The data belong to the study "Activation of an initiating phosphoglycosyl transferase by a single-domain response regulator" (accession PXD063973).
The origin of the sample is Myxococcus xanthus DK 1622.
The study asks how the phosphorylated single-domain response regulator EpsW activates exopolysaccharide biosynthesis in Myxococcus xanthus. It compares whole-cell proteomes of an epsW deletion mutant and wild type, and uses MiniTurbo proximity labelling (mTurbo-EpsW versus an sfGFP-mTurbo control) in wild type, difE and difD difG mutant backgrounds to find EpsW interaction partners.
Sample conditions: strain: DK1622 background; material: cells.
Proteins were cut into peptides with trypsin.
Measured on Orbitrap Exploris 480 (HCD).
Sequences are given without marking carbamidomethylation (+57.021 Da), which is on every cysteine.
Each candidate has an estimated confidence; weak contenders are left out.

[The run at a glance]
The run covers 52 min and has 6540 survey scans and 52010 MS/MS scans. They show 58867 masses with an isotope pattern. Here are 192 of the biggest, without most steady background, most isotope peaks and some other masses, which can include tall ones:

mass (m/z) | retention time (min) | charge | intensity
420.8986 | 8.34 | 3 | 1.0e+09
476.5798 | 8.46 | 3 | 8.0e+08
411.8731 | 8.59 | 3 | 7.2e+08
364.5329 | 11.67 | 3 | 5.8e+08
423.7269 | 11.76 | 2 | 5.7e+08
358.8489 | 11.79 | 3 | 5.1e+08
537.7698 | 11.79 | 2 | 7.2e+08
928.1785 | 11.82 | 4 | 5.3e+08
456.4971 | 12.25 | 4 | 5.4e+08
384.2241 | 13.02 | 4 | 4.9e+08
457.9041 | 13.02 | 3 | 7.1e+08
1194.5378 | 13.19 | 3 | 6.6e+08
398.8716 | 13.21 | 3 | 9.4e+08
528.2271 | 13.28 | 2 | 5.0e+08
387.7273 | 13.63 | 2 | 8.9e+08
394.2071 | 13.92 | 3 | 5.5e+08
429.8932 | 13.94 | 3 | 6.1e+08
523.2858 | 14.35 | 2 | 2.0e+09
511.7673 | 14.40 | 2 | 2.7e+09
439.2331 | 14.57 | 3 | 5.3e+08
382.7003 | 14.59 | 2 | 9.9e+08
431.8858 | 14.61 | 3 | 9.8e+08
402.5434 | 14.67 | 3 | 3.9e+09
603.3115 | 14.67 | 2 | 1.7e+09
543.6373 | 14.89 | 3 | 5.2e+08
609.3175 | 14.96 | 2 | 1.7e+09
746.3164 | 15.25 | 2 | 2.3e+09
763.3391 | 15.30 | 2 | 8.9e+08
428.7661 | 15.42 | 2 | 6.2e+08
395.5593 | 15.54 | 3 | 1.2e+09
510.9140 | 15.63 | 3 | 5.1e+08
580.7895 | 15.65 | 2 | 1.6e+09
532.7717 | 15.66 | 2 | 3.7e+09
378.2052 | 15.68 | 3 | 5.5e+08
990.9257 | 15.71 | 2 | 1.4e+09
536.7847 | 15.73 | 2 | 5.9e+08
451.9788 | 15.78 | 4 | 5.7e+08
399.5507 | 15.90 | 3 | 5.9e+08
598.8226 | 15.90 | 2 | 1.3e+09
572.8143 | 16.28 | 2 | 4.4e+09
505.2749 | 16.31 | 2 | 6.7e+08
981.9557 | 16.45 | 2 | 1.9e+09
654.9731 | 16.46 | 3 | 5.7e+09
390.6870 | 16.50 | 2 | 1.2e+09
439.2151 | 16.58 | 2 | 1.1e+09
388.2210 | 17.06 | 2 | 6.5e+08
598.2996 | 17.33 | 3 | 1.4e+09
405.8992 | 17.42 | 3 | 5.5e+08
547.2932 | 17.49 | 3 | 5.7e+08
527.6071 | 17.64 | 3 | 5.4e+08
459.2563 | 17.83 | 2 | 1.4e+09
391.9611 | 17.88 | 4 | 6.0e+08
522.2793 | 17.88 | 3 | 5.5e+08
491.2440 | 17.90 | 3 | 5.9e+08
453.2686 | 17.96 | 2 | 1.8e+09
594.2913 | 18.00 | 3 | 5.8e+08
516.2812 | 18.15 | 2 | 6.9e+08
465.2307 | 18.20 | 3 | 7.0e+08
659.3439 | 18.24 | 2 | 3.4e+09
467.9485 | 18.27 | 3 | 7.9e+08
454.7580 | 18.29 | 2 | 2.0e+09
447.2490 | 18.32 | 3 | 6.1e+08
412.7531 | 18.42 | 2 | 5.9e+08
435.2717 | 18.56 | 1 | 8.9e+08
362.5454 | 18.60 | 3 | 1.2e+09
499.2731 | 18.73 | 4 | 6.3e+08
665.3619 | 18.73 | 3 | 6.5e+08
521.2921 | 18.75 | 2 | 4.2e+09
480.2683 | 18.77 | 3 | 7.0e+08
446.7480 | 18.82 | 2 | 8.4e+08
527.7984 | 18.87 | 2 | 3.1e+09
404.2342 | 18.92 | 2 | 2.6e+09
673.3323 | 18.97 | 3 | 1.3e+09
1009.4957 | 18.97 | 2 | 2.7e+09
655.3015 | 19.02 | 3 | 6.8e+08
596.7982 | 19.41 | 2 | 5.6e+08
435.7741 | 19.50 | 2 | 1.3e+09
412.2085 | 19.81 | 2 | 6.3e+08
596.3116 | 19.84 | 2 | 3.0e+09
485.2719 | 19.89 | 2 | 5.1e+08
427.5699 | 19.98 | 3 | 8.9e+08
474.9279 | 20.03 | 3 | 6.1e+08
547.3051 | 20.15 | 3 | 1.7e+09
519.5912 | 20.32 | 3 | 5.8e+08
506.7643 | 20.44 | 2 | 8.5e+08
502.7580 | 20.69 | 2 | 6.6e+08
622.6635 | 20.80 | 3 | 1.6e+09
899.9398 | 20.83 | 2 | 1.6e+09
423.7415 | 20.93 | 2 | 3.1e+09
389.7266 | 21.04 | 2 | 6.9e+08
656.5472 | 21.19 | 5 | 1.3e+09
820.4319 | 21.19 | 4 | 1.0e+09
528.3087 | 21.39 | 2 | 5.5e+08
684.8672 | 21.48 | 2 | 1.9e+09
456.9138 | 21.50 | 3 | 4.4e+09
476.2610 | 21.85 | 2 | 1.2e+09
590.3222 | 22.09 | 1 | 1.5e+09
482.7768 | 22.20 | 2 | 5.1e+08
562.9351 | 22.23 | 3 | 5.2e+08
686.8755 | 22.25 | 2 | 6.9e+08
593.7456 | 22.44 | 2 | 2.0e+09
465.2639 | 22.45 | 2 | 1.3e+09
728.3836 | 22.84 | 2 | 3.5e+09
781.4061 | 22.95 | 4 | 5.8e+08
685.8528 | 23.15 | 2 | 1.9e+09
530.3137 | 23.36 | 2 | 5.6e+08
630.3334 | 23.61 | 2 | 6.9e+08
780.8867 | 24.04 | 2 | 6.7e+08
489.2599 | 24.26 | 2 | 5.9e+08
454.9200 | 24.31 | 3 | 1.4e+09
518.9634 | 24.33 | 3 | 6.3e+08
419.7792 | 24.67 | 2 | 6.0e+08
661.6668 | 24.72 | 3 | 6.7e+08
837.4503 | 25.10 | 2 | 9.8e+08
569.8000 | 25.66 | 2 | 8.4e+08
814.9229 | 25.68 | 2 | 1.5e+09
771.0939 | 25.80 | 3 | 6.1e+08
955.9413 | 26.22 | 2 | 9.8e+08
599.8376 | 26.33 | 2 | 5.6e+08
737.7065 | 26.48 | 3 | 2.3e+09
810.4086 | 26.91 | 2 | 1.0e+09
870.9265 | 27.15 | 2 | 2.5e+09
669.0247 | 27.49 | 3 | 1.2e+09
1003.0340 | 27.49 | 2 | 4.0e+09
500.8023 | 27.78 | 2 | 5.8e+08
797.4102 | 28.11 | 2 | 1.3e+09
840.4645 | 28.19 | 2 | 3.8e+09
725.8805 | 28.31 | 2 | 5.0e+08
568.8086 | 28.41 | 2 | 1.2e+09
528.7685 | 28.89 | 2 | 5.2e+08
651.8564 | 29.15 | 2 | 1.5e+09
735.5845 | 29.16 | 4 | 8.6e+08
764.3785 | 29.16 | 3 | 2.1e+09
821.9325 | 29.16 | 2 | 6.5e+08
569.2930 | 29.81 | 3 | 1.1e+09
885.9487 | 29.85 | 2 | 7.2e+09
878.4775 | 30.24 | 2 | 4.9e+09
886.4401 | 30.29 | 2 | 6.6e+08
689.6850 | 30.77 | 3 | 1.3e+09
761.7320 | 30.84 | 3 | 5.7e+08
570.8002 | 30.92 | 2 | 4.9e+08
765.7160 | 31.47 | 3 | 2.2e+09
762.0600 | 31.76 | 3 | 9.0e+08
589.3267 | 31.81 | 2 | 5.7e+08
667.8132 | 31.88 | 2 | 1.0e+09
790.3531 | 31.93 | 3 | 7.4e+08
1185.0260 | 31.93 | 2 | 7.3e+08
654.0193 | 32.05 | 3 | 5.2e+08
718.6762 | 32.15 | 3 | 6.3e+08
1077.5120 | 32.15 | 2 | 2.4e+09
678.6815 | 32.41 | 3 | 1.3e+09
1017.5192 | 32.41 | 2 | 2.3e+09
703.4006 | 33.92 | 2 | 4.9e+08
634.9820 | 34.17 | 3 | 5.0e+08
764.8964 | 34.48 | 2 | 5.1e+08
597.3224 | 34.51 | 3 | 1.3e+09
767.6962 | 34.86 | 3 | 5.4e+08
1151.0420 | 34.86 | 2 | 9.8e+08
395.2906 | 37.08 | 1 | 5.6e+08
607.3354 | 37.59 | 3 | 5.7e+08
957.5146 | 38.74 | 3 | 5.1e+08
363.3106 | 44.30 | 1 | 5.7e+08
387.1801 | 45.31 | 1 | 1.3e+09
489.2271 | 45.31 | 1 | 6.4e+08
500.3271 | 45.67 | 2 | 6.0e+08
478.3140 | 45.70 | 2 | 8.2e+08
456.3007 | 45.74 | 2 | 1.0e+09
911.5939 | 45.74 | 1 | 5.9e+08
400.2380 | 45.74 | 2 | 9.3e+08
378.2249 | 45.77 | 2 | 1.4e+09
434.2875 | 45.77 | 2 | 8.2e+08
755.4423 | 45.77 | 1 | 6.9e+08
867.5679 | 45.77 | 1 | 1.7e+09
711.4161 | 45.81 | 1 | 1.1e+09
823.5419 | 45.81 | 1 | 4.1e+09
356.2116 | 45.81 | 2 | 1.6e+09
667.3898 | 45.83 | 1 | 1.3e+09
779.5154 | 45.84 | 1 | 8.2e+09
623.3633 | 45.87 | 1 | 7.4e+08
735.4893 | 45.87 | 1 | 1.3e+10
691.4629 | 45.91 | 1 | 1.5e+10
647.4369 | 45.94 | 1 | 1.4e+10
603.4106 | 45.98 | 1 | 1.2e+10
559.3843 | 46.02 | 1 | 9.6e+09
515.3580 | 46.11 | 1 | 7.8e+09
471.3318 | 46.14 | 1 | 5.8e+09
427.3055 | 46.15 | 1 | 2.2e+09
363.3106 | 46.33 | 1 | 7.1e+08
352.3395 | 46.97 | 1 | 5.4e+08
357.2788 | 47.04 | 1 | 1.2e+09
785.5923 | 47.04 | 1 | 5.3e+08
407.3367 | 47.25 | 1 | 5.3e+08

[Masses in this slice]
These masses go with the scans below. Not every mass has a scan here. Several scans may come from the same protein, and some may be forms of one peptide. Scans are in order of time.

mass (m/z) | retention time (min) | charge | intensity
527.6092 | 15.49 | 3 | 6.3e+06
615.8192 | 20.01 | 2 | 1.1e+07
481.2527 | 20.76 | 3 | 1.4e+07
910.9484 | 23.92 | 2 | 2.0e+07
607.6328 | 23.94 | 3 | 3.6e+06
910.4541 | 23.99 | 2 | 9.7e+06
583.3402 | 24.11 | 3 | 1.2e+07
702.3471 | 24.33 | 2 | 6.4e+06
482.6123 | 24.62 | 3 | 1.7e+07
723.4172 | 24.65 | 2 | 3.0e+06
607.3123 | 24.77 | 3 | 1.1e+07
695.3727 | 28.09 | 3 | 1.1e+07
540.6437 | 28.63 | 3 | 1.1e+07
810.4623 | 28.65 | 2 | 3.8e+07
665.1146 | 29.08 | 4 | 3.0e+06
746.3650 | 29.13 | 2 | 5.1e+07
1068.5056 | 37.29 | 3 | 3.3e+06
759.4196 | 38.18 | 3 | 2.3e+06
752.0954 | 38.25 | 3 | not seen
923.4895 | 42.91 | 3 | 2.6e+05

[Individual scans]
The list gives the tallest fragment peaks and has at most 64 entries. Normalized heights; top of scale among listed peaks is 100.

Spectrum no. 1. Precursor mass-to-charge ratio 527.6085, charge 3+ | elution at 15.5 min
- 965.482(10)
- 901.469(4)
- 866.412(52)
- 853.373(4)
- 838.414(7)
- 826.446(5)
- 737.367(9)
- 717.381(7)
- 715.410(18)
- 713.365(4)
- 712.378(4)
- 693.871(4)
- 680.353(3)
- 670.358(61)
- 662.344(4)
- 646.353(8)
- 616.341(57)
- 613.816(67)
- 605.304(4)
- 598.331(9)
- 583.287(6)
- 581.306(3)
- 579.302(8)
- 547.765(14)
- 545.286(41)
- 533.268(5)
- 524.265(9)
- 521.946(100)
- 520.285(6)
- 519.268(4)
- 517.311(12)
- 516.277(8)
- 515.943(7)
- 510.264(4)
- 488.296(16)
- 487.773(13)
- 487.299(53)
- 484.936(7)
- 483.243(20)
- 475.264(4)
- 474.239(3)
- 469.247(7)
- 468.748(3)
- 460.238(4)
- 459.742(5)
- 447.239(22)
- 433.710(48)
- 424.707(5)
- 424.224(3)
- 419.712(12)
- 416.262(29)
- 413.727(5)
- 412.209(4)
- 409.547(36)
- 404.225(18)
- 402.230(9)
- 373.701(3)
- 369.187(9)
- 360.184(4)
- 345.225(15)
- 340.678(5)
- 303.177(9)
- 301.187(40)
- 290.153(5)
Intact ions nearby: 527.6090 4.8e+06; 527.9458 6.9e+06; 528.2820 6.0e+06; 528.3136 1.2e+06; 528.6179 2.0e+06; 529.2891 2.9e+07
Leading candidate: GHRVETGEVEAALGR
Estimated confidence: firm
From: Non-ribosomal peptide synthetase (MXAN_4296, Q1D4F2)
Assigned peaks: 345.225 is y3, 416.262 is y4, 487.299 is y5, 616.341 is y6, 715.410 is y7, 901.469 is y9, 693.871 is y13(2+), 579.302 is b5, 290.153 is b5(2+), 680.353 is b6, 340.678 is b6(2+), 737.367 is b7, 369.187 is b7(2+), 866.412 is b8, 433.710 is b8(2+), 965.482 is b9, 483.243 is b9(2+), 547.765 is b10(2+), 583.287 is b11(2+), 598.331 is y6-H2O, 826.446 is y8-H2O, 413.727 is y8-H2O(2+), 360.184 is b7-H2O(2+), 424.707 is b8-H2O(2+), 474.239 is b9-H2O(2+), 838.414 is a8

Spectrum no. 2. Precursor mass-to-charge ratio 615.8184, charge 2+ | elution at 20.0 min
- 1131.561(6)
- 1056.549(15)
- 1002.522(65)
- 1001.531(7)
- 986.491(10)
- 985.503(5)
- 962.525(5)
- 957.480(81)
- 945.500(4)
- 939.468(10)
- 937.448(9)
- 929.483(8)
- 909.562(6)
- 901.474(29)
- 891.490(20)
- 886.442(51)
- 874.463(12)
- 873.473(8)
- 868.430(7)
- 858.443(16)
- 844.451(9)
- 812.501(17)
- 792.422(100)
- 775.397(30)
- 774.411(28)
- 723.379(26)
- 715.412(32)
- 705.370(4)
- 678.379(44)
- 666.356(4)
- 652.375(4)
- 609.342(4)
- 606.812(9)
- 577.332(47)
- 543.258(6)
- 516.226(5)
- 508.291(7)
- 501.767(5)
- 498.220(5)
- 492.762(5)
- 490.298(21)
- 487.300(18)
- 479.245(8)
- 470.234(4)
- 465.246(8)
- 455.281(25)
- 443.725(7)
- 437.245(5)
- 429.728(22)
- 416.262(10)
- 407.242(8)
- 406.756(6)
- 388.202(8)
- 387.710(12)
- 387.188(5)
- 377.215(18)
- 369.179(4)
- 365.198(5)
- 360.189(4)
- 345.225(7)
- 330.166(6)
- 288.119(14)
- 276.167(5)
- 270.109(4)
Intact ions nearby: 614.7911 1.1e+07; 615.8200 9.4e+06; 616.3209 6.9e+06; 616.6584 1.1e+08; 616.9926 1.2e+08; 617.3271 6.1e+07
Relative to scan 1, this peptide measures about 350.18 Da lighter. The peaks in common include scan 1's y3, y4, y5, y7 and y9. Moved by the same mass: that scan's b6 to 330.166 (b3 here), b7 to 387.188 (b4 here), b8 to 516.226 (b5 here).
Leading candidate: VETGEVEAALGR
Estimated confidence: firm
From: Non-ribosomal peptide synthetase (MXAN_4296, Q1D4F2)
Assigned peaks: 345.225 is y3, 416.262 is y4, 487.300 is y5, 715.412 is y7, 844.451 is y8, 901.474 is y9, 1002.522 is y10, 501.767 is y10(2+), 1131.561 is y11, 330.166 is b3, 387.188 is b4, 516.226 is b5, 985.503 is y10-NH3, 492.762 is y10-H2O(2+), 369.179 is b4-H2O, 498.220 is b5-H2O, 606.812 is precursor-H2O(2+), 270.109 is ETG-H2O internal, 288.119 is ETG internal

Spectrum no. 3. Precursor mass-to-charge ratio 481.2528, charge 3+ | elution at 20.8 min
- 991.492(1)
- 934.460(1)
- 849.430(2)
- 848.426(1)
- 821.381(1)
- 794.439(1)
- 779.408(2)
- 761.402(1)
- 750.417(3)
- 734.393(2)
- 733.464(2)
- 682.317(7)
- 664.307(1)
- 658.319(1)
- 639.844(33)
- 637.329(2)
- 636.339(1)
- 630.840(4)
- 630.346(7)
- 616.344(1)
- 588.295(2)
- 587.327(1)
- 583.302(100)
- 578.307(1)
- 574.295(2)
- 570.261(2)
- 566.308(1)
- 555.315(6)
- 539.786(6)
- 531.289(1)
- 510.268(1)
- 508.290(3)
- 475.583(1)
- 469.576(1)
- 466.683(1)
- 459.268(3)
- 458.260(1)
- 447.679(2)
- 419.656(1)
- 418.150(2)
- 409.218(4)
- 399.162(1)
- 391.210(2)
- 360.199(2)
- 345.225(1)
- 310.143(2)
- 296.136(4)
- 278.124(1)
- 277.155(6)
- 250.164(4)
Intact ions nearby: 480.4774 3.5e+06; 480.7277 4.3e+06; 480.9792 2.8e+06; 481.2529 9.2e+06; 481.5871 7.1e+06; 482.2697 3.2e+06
Leading candidate: YLSDGRIEYLGR
Estimated confidence: firm
From: Non-ribosomal peptide synthetase (MXAN_4296, Q1D4F2)
Assigned peaks: 345.225 is y3, 508.290 is y4, 637.329 is y5, 750.417 is y6, 539.786 is y9(2+), 583.302 is y10(2+), 639.844 is y11(2+), 277.155 is b2, 934.460 is b8, 574.295 is y10-H2O(2+), 630.840 is y11-H2O(2+), 475.583 is precursor-NH3(3+)

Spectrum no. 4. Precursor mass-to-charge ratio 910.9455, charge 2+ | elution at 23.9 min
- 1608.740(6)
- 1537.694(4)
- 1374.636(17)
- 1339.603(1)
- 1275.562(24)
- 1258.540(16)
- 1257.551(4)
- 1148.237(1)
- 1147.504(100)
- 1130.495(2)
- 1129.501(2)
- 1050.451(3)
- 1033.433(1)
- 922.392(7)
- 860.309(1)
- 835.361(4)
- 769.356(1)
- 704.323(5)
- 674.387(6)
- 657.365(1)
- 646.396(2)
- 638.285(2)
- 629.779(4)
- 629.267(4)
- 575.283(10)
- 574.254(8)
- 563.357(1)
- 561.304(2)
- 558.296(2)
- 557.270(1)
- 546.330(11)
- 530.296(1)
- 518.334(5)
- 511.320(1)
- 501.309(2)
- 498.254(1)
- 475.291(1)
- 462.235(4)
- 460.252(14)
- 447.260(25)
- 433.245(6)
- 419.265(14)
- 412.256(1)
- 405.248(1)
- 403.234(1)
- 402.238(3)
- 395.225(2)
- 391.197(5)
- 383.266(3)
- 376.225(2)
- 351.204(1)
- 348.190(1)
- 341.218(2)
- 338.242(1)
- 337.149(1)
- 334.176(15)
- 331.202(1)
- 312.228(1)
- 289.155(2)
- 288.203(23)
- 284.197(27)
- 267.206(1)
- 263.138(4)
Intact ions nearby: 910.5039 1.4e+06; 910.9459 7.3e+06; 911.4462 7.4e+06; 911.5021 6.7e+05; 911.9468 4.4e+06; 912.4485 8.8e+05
Leading candidate: LVAYVQPQSMEN[Deamidated]GDLR
Estimated confidence: firm
From: Non-ribosomal peptide synthetase (MXAN_4296, Q1D4F2)
Assigned peaks: 288.203 is y2, 403.234 is y3, 460.252 is y4, 575.283 is y5, 704.323 is y6, 835.361 is y7, 922.392 is y8, 1050.451 is y9, 1147.504 is y10, 574.254 is y10(2+), 1275.562 is y11, 638.285 is y11(2+), 1374.636 is y12, 1537.694 is y13, 769.356 is y13(2+), 1608.740 is y14, 284.197 is b3, 447.260 is b4, 546.330 is b5, 674.387 is b6, 557.270 is y5-H2O, 1033.433 is y9-NH3, 1129.501 is y10-H2O, 1257.551 is y11-H2O, 1258.540 is y11-NH3, 657.365 is b6-NH3, 419.265 is a4, 518.334 is a5, 646.396 is a6, 263.138 is YV internal, 334.176 is VAY internal, 391.197 is YVQ internal, 433.245 is VAYV internal, 462.235 is AYVQ internal, 1130.495 is y10-H2O M+1

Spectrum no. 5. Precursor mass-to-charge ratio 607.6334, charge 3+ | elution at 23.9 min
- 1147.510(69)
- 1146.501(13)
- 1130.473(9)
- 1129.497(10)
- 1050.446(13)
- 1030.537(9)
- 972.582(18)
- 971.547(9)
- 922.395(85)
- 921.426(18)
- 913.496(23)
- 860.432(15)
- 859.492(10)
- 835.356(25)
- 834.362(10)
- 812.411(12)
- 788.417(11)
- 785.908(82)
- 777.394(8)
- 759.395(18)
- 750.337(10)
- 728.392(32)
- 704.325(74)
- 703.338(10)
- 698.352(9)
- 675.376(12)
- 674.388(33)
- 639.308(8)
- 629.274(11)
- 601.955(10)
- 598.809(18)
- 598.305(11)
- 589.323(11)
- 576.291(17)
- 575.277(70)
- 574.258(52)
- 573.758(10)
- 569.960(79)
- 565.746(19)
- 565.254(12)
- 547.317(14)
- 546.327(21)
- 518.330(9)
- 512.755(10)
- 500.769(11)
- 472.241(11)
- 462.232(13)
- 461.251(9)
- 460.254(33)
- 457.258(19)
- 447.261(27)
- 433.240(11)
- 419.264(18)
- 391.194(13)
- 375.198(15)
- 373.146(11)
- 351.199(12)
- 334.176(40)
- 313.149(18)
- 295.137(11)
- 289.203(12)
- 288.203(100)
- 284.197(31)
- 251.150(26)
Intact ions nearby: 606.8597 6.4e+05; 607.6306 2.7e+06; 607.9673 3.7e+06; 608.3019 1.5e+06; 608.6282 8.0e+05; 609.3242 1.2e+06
Same neutral mass as scan 4, in a different charge state and at about the same time. The peaks in common include that scan's y4, y5, y6, y7, y8, y9, y10 and y10(2+).
Leading candidate: LVAYVQPQSMEN[Deamidated]GDLR
Estimated confidence: firm
From: Non-ribosomal peptide synthetase (MXAN_4296, Q1D4F2)
Assigned peaks: 288.203 is y2, 460.254 is y4, 575.277 is y5, 704.325 is y6, 835.356 is y7, 922.395 is y8, 1050.446 is y9, 1147.510 is y10, 574.258 is y10(2+), 284.197 is b3, 447.261 is b4, 546.327 is b5, 674.388 is b6, 1129.497 is y10-H2O, 1130.473 is y10-NH3, 565.254 is y10-H2O(2+), 565.746 is y10-NH3(2+), 629.274 is y11-H2O(2+), 419.264 is a4, 601.955 is precursor-NH3(3+), 313.149 is PQS internal, 334.176 is VAY internal, 462.232 is AYVQ internal

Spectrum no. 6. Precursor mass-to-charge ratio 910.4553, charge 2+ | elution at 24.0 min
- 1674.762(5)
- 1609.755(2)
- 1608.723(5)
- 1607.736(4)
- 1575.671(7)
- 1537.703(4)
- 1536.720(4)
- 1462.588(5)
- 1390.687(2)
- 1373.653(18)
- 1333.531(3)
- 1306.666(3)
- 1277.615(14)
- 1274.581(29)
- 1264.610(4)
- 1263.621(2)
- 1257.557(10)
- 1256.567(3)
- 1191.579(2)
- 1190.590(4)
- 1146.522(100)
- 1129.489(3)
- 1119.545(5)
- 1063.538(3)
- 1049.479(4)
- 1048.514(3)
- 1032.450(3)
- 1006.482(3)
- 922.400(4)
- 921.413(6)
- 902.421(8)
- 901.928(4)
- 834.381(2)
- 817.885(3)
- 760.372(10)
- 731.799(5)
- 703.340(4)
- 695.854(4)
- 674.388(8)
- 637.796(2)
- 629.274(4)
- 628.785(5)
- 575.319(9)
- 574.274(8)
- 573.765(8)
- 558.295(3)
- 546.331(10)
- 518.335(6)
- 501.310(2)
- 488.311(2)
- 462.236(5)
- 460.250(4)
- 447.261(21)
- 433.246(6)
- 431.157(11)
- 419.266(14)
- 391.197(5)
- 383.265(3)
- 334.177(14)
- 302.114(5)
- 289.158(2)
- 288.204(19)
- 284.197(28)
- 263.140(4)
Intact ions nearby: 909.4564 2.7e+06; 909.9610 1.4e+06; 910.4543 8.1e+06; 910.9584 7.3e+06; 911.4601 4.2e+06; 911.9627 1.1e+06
Relative to scan 4, the neutral mass is about 0.98 Da lighter. Recurring here: scan 4's b3, b4, b5, b6, y2 and y4. Moved by the same mass: that scan's y6 to 703.340, y7 to 834.381, y8 to 921.413, y9 to 1049.479, y10 to 1146.522.
Leading candidate: LVAYVQPQSMENGDLR
Estimated confidence: firm
From: Non-ribosomal peptide synthetase (MXAN_4296, Q1D4F2)
Assigned peaks: 288.204 is y2, 460.250 is y4, 703.340 is y6, 834.381 is y7, 921.413 is y8, 1049.479 is y9, 1146.522 is y10, 573.765 is y10(2+), 1274.581 is y11, 637.796 is y11(2+), 1373.653 is y12, 1536.720 is y13, 1607.736 is y14, 284.197 is b3, 447.261 is b4, 546.331 is b5, 674.388 is b6, 1032.450 is y9-NH3, 1129.489 is y10-NH3, 1256.567 is y11-H2O, 1257.557 is y11-NH3, 628.785 is y11-H2O(2+), 629.274 is y11-NH3(2+), 419.266 is a4, 518.335 is a5, 263.140 is YV internal, 334.177 is VAY internal, 391.197 is YVQ internal, 433.246 is VAYV internal, 462.236 is AYVQ internal

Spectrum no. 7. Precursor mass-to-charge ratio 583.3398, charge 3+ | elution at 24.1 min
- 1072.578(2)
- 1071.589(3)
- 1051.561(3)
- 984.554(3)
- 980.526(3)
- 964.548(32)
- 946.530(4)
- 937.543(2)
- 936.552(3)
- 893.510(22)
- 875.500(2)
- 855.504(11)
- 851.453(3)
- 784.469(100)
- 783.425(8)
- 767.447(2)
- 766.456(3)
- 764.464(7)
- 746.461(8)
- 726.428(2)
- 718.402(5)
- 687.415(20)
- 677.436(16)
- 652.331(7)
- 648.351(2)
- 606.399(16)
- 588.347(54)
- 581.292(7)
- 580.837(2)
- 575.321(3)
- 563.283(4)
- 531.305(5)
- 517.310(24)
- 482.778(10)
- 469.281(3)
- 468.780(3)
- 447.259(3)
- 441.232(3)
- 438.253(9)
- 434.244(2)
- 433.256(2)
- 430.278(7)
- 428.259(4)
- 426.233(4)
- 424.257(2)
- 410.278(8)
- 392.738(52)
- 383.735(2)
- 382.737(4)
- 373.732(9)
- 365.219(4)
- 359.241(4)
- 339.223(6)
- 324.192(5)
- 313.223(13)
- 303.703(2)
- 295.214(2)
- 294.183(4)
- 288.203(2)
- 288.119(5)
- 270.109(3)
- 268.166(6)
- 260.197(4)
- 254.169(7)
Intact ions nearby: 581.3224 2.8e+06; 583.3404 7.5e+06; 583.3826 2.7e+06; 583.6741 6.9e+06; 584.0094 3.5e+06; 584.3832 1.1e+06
Leading candidate: KALPPVASEAPVASALAR
Estimated confidence: firm
From: Non-ribosomal peptide synthetase (MXAN_4296, Q1D4F2)
Assigned peaks: 359.241 is y3, 430.278 is y4, 517.310 is y5, 588.347 is y6, 687.415 is y7, 784.469 is y8, 392.738 is y8(2+), 855.504 is y9, 428.259 is y9(2+), 984.554 is y10, 1071.589 is y11, 718.402 is y15(2+), 313.223 is b3, 410.278 is b4, 254.169 is b5(2+), 606.399 is b6, 303.703 is b6(2+), 677.436 is b7, 339.223 is b7(2+), 764.464 is b8, 382.737 is b8(2+), 893.510 is b9, 447.259 is b9(2+), 964.548 is b10, 482.778 is b10(2+), 531.305 is b11(2+), 580.837 is b12(2+), 766.456 is y8-H2O, 767.447 is y8-NH3, 383.735 is y8-H2O(2+), 295.214 is b3-H2O, 746.461 is b8-H2O, 373.732 is b8-H2O(2+), 875.500 is b9-H2O, 438.253 is b9-H2O(2+), 946.530 is b10-H2O, 936.552 is a10, 268.166 is PVA internal, 270.109 is ASE-H2O internal, 288.119 is ASE internal, 294.183 is PPV internal, 365.219 is PPVA internal, 426.233 is PVASA internal, 581.292 is PPVASE internal

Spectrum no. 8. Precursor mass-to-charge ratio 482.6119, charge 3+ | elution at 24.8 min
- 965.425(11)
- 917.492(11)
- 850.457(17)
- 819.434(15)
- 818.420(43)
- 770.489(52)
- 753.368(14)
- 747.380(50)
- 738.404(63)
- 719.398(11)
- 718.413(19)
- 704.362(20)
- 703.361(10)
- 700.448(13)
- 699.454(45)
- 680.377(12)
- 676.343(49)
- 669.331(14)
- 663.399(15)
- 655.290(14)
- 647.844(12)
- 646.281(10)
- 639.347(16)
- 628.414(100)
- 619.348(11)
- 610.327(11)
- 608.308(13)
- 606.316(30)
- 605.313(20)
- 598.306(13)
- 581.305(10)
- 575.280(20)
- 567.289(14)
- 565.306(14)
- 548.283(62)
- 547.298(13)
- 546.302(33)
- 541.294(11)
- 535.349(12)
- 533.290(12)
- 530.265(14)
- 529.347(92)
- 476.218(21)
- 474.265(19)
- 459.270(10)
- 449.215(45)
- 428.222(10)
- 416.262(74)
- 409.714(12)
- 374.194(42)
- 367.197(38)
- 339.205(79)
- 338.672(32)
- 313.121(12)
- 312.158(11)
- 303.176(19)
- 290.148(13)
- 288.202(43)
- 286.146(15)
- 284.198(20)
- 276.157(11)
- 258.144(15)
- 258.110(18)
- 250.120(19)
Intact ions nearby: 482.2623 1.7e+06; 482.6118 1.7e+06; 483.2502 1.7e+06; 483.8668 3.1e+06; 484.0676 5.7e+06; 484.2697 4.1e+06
Leading candidate: HPDVVQAAVLLQR
Estimated confidence: firm
From: Non-ribosomal peptide synthetase (MXAN_4296, Q1D4F2)
Assigned peaks: 303.176 is y2, 416.262 is y3, 529.347 is y4, 628.414 is y5, 699.454 is y6, 770.489 is y7, 449.215 is b4, 548.283 is b5, 676.343 is b6, 338.672 is b6(2+), 747.380 is b7, 374.194 is b7(2+), 818.420 is b8, 409.714 is b8(2+), 917.492 is b9, 284.198 is AVL internal, 312.158 is PDV internal

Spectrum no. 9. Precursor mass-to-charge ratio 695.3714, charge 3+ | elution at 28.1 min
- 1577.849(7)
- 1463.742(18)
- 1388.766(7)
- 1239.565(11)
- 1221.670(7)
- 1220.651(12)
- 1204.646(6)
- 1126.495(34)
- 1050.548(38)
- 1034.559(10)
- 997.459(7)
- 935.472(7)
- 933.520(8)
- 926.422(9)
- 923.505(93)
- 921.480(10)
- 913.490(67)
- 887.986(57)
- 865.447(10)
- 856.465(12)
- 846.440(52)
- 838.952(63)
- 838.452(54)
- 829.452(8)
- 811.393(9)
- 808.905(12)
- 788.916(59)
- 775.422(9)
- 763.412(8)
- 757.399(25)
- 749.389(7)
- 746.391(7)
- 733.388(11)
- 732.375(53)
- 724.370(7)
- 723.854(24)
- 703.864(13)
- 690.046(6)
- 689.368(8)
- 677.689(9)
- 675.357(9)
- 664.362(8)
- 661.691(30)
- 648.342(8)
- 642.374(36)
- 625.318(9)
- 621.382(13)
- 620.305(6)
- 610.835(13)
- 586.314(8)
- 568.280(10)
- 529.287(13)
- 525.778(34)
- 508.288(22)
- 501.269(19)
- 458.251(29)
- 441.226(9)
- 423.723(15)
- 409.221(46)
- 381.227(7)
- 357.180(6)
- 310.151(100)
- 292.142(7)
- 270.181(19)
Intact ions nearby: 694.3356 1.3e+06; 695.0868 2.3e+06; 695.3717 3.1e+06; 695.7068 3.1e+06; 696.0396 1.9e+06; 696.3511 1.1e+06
Leading candidate: THAVVLGGEGLHGVDLAPWR
Estimated confidence: firm
From: Non-ribosomal peptide synthetase (MXAN_4296, Q1D4F2)
Assigned peaks: 458.251 is y3, 529.287 is y4, 642.374 is y5, 757.399 is y6, 856.465 is y7, 913.490 is y8, 1050.548 is y9, 525.778 is y9(2+), 1220.651 is y11, 610.835 is y11(2+), 675.357 is y12(2+), 703.864 is y13(2+), 1463.742 is y14, 732.375 is y14(2+), 788.916 is y15(2+), 838.452 is y16(2+), 887.986 is y17(2+), 923.505 is y18(2+), 661.691 is y19(3+), 310.151 is b3, 409.221 is b4, 508.288 is b5, 921.480 is b10, 1034.559 is b11, 586.314 is b12(2+), 664.362 is b14(2+), 441.226 is y3-NH3, 723.854 is y14-NH3(2+), 829.452 is y16-H2O(2+), 292.142 is b3-H2O, 846.440 is b9-H2O, 423.723 is b9-H2O(2+), 381.227 is a4, 689.368 is precursor-H2O(3+), 270.181 is AVV internal, 357.180 is LGGE internal, 838.952 is y16(2+) M+1

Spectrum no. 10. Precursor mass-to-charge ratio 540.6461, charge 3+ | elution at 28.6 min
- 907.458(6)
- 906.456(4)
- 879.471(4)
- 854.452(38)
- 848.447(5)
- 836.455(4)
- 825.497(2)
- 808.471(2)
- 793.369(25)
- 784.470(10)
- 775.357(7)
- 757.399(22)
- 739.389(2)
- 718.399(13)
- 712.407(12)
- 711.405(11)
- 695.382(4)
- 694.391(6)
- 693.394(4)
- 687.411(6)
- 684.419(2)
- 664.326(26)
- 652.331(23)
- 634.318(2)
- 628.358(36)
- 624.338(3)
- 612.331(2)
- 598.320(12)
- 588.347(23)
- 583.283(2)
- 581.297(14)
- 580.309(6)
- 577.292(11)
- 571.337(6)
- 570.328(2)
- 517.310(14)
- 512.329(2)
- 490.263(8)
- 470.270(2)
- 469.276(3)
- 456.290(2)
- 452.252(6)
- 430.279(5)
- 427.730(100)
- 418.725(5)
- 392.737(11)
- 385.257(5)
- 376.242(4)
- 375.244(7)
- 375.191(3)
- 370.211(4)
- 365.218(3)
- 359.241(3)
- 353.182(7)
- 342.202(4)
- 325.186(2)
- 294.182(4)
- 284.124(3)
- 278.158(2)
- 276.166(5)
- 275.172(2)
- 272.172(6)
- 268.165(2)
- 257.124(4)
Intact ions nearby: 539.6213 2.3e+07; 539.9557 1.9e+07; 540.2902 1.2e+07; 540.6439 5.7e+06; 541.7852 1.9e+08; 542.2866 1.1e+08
Against scan 7, the neutral mass is about 128.08 Da lighter. Shared peaks include that scan's y3, y4, y5, y6, y7, y8, y8(2+) and y15(2+). Moved by the same mass: scan 7's b10 to 836.455 (b9 here).
Leading candidate: ALPPVASEAPVASALAR
Estimated confidence: good
From: Non-ribosomal peptide synthetase (MXAN_4296, Q1D4F2)
Assigned peaks: 359.241 is y3, 430.279 is y4, 517.310 is y5, 588.347 is y6, 687.411 is y7, 784.470 is y8, 392.737 is y8(2+), 718.399 is y15(2+), 836.455 is b9

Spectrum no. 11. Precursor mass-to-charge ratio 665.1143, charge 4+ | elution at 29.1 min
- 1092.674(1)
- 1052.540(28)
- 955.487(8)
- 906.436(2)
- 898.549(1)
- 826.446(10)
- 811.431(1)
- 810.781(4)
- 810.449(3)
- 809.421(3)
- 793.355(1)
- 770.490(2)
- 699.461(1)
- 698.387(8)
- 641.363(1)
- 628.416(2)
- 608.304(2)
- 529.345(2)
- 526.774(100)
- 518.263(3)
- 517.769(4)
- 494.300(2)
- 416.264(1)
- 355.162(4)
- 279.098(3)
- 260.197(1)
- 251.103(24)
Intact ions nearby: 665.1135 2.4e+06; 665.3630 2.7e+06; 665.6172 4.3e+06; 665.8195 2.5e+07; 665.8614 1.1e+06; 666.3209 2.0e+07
Compared with scan 8, this peptide measures about 1211.61 Da heavier. Shared peaks include scan 8's y3, y4, y5 and y7.
Leading candidate: VETGEVEAALGRHPDVVQAAVLLQR
Estimated confidence: good
From: Non-ribosomal peptide synthetase (MXAN_4296, Q1D4F2)
Assigned peaks: 416.264 is y3, 529.345 is y4, 628.416 is y5, 770.490 is y7, 898.549 is y8, 810.449 is y23(3+), 810.781 is y23(3+) M+1
Further peaks fit a co-eluting peptide: DYPEQGFSFIK/2 at m/z 665.82, with 260.197 is y2, 279.098 is b2, 494.300 is y4, 641.363 is y5, 698.387 is y6, 826.446 is y7, 955.487 is y8, 1052.540 is y9

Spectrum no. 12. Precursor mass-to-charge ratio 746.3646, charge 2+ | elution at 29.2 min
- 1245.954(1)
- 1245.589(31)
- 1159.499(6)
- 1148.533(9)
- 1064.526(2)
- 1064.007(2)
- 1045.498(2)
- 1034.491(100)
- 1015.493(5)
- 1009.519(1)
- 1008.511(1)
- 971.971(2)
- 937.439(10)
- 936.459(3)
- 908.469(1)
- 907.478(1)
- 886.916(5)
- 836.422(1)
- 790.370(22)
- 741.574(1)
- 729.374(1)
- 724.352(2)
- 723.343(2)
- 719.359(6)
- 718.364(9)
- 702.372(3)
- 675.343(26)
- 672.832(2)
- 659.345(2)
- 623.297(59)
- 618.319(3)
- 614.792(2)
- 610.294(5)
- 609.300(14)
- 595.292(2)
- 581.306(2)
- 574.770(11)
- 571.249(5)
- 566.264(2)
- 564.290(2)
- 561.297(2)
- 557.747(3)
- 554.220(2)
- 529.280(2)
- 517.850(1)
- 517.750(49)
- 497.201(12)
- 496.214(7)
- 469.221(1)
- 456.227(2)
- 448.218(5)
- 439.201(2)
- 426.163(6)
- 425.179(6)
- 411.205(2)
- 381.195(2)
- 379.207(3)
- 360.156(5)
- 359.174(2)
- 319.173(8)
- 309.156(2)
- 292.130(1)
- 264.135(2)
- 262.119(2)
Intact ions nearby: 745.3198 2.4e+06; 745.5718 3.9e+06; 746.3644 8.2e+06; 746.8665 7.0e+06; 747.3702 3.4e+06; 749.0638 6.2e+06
Leading candidate: FVPNPFDGGLEGSR
Estimated confidence: firm
From: Non-ribosomal peptide synthetase (MXAN_4296, Q1D4F2)
Assigned peaks: 319.173 is y3, 448.218 is y4, 561.297 is y5, 618.319 is y6, 675.343 is y7, 790.370 is y8, 937.439 is y9, 469.221 is y9(2+), 1034.491 is y10, 517.750 is y10(2+), 1148.533 is y11, 574.770 is y11(2+), 1245.589 is y12, 623.297 is y12(2+), 672.832 is y13(2+), 566.264 is y11-NH3(2+), 309.156 is PNP internal, 359.174 is NPF internal, 360.156 is PFD internal, 456.227 is PNPF internal, 571.249 is PNPFD internal

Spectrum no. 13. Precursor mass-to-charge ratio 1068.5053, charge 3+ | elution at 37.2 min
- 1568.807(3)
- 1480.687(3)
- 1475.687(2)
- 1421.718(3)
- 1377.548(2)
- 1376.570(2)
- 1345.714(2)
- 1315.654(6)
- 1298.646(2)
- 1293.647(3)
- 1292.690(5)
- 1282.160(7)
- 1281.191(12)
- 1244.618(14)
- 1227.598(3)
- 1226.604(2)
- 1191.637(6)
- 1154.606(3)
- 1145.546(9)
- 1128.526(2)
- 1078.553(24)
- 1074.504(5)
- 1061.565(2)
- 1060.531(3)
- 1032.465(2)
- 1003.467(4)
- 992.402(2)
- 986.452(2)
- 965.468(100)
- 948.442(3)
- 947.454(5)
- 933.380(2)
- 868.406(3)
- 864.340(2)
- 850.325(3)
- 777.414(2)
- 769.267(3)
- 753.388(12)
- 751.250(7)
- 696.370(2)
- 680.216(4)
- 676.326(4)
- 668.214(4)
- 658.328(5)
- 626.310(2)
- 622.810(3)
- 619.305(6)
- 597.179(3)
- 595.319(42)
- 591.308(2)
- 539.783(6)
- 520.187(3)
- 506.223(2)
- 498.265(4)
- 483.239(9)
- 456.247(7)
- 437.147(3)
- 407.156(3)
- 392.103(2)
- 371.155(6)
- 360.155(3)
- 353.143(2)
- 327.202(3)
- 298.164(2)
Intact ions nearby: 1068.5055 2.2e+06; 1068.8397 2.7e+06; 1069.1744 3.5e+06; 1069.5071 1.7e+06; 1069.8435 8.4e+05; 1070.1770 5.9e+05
Leading candidate: VINEYGPTEAAVACCFETLLPDGTPPPER
Estimated confidence: firm
From: Non-ribosomal peptide synthetase (MXAN_4296, Q1D4F2)
Assigned peaks: 498.265 is y4, 595.319 is y5, 298.164 is y5(2+), 696.370 is y6, 753.388 is y7, 868.406 is y8, 965.468 is y9, 483.239 is y9(2+), 1078.553 is y10, 539.783 is y10(2+), 1191.637 is y11, 1292.690 is y12, 1421.718 is y13, 1568.807 is y14, 327.202 is b3, 456.247 is b4, 619.305 is b5, 676.326 is b6, 1003.467 is b9, 1074.504 is b10, 1145.546 is b11, 1244.618 is b12, 1315.654 is b13, 1475.687 is b14, 947.454 is y9-H2O, 948.442 is y9-NH3, 1060.531 is y10-H2O, 658.328 is b6-H2O, 986.452 is b9-NH3, 1128.526 is b11-NH3, 1226.604 is b12-H2O, 1227.598 is b12-NH3, 1298.646 is b13-NH3, 371.155 is PDGT internal, 392.103 is ACC internal, 407.156 is NEY internal, 437.147 is CFE internal, 597.179 is CCFE internal

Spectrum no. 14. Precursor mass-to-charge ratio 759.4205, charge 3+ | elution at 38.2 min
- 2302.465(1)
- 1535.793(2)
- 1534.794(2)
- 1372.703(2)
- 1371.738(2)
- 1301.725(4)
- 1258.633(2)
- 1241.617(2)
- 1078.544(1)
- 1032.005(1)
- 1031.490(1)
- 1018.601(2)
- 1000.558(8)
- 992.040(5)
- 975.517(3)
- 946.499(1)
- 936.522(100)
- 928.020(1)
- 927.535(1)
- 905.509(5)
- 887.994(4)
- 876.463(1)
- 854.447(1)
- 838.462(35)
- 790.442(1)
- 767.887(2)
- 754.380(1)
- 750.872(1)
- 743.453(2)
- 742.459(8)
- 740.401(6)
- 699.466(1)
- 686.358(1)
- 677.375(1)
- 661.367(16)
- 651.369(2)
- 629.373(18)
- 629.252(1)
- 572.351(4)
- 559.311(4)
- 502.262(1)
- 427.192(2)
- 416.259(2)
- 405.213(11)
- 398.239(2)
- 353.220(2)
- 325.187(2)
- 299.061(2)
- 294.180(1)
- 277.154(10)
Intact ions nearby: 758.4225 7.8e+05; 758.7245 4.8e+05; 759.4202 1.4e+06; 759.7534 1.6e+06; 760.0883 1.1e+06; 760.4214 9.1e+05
Leading candidate: none found

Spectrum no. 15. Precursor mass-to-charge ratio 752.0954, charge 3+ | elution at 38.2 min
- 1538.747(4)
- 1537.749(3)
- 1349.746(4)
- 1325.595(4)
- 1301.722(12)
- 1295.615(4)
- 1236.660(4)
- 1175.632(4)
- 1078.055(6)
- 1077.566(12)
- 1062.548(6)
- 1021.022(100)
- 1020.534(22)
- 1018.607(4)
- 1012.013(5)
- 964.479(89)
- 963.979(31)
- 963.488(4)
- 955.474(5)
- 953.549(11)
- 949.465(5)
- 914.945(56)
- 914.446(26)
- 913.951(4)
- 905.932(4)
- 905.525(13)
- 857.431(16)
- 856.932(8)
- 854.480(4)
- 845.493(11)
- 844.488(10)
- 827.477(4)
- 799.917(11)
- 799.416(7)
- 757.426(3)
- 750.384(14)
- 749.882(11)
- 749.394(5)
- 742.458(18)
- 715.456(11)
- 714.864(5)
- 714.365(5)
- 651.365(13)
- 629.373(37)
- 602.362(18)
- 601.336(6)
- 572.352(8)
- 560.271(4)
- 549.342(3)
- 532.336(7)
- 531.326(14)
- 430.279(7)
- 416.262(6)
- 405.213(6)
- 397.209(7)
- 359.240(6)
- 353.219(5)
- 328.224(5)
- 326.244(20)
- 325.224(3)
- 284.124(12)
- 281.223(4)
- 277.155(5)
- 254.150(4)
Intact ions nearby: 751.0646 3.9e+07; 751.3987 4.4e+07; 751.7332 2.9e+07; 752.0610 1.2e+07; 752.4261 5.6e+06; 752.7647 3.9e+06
Leading candidate: YLQPVPVGVPGELYIGGVGLAR
Estimated confidence: good
From: Non-ribosomal peptide synthetase (MXAN_4296, Q1D4F2)
Assigned peaks: 359.240 is y3, 416.262 is y4, 572.352 is y6, 629.373 is y7, 742.458 is y8, 905.525 is y9, 1018.607 is y10, 1301.722 is y13, 651.365 is y13(2+), 827.477 is y17(2+), 277.155 is b2, 405.213 is b3, 601.336 is b5, 854.480 is b8, 953.549 is b9, 1236.660 is b12, 1349.746 is b13, 254.150 is PVG internal, 284.124 is PGE internal, 353.219 is VPVG internal, 397.209 is PGEL internal, 549.342 is PVPVGV internal, 560.271 is PGELY internal
Further peaks fit a co-eluting peptide: TLIILDGFSLDAPK/2 at m/z 751.92, with 328.224 is b3, 949.465 is y9, 1062.548 is y10, 1175.632 is y11

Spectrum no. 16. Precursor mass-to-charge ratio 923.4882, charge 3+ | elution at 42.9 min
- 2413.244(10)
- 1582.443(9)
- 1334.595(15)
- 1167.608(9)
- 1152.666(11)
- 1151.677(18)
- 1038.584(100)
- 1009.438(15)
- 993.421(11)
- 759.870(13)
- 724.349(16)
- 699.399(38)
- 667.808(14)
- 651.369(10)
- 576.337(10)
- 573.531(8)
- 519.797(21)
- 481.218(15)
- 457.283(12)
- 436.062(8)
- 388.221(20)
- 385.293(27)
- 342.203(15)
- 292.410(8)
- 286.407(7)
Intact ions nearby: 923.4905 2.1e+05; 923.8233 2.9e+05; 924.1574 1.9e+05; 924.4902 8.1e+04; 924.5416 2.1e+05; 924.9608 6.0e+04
Leading candidate: EVLPEYMM[Oxidation]PEVIAVLPELPLTPSGK
Estimated confidence: tentative
Competing matches: EVLPEYM[Oxidation]MPEVIAVLPELPLTPSGK (tentative)
From: Non-ribosomal peptide synthetase (MXAN_4296, Q1D4F2)
Assigned peaks, taking the likeliest candidate: 388.221 is y4, 699.399 is y7, 1038.584 is y10, 519.797 is y10(2+), 1151.677 is y11, 576.337 is y11(2+), 342.203 is b3, 1009.438 is b8, 1334.595 is b11, 651.369 is PELPLT internal

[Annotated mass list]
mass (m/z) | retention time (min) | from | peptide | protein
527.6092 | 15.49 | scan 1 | GHRVETGEVEAALGR | Non-ribosomal peptide synthetase (Q1D4F2)
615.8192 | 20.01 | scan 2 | VETGEVEAALGR | Non-ribosomal peptide synthetase (Q1D4F2)
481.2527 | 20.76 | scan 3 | YLSDGRIEYLGR | Non-ribosomal peptide synthetase (Q1D4F2)
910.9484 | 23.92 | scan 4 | LVAYVQPQSMEN[Deamidated]GDLR | Non-ribosomal peptide synthetase (Q1D4F2)
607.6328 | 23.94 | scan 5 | LVAYVQPQSMEN[Deamidated]GDLR | Non-ribosomal peptide synthetase (Q1D4F2)
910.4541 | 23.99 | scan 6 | LVAYVQPQSMENGDLR | Non-ribosomal peptide synthetase (Q1D4F2)
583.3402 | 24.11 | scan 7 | KALPPVASEAPVASALAR | Non-ribosomal peptide synthetase (Q1D4F2)
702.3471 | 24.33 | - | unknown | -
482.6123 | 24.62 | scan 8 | HPDVVQAAVLLQR | Non-ribosomal peptide synthetase (Q1D4F2)
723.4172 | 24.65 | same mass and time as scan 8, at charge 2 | HPDVVQAAVLLQR | Non-ribosomal peptide synthetase (Q1D4F2)
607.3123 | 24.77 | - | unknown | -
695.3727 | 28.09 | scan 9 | THAVVLGGEGLHGVDLAPWR | Non-ribosomal peptide synthetase (Q1D4F2)
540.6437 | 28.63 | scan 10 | ALPPVASEAPVASALAR | Non-ribosomal peptide synthetase (Q1D4F2)
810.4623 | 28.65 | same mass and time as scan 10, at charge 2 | ALPPVASEAPVASALAR | Non-ribosomal peptide synthetase (Q1D4F2)
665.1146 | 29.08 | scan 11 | VETGEVEAALGRHPDVVQAAVLLQR | Non-ribosomal peptide synthetase (Q1D4F2)
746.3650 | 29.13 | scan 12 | FVPNPFDGGLEGSR | Non-ribosomal peptide synthetase (Q1D4F2)
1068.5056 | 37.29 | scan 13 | VINEYGPTEAAVACCFETLLPDGTPPPER | Non-ribosomal peptide synthetase (Q1D4F2)
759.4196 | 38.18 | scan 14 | unknown | -
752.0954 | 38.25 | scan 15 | YLQPVPVGVPGELYIGGVGLAR | Non-ribosomal peptide synthetase (Q1D4F2)
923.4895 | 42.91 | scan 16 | EVLPEYMM[Oxidation]PEVIAVLPELPLTPSGK (site uncertain) | Non-ribosomal peptide synthetase (Q1D4F2)

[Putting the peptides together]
- Scans 1, 2, 3, 4, 5, 6, 7, 8, 9, 10, 11, 12, 13, 15 and 16: 13 peptides of Non-ribosomal peptide synthetase (MXAN_4296, Q1D4F2). These scans cover residues 791-810, 818-846, 864-885, 898-911, 921-932, 941-968, 976-991, 1000-1024 and 1028-1045 of its 1435 residues.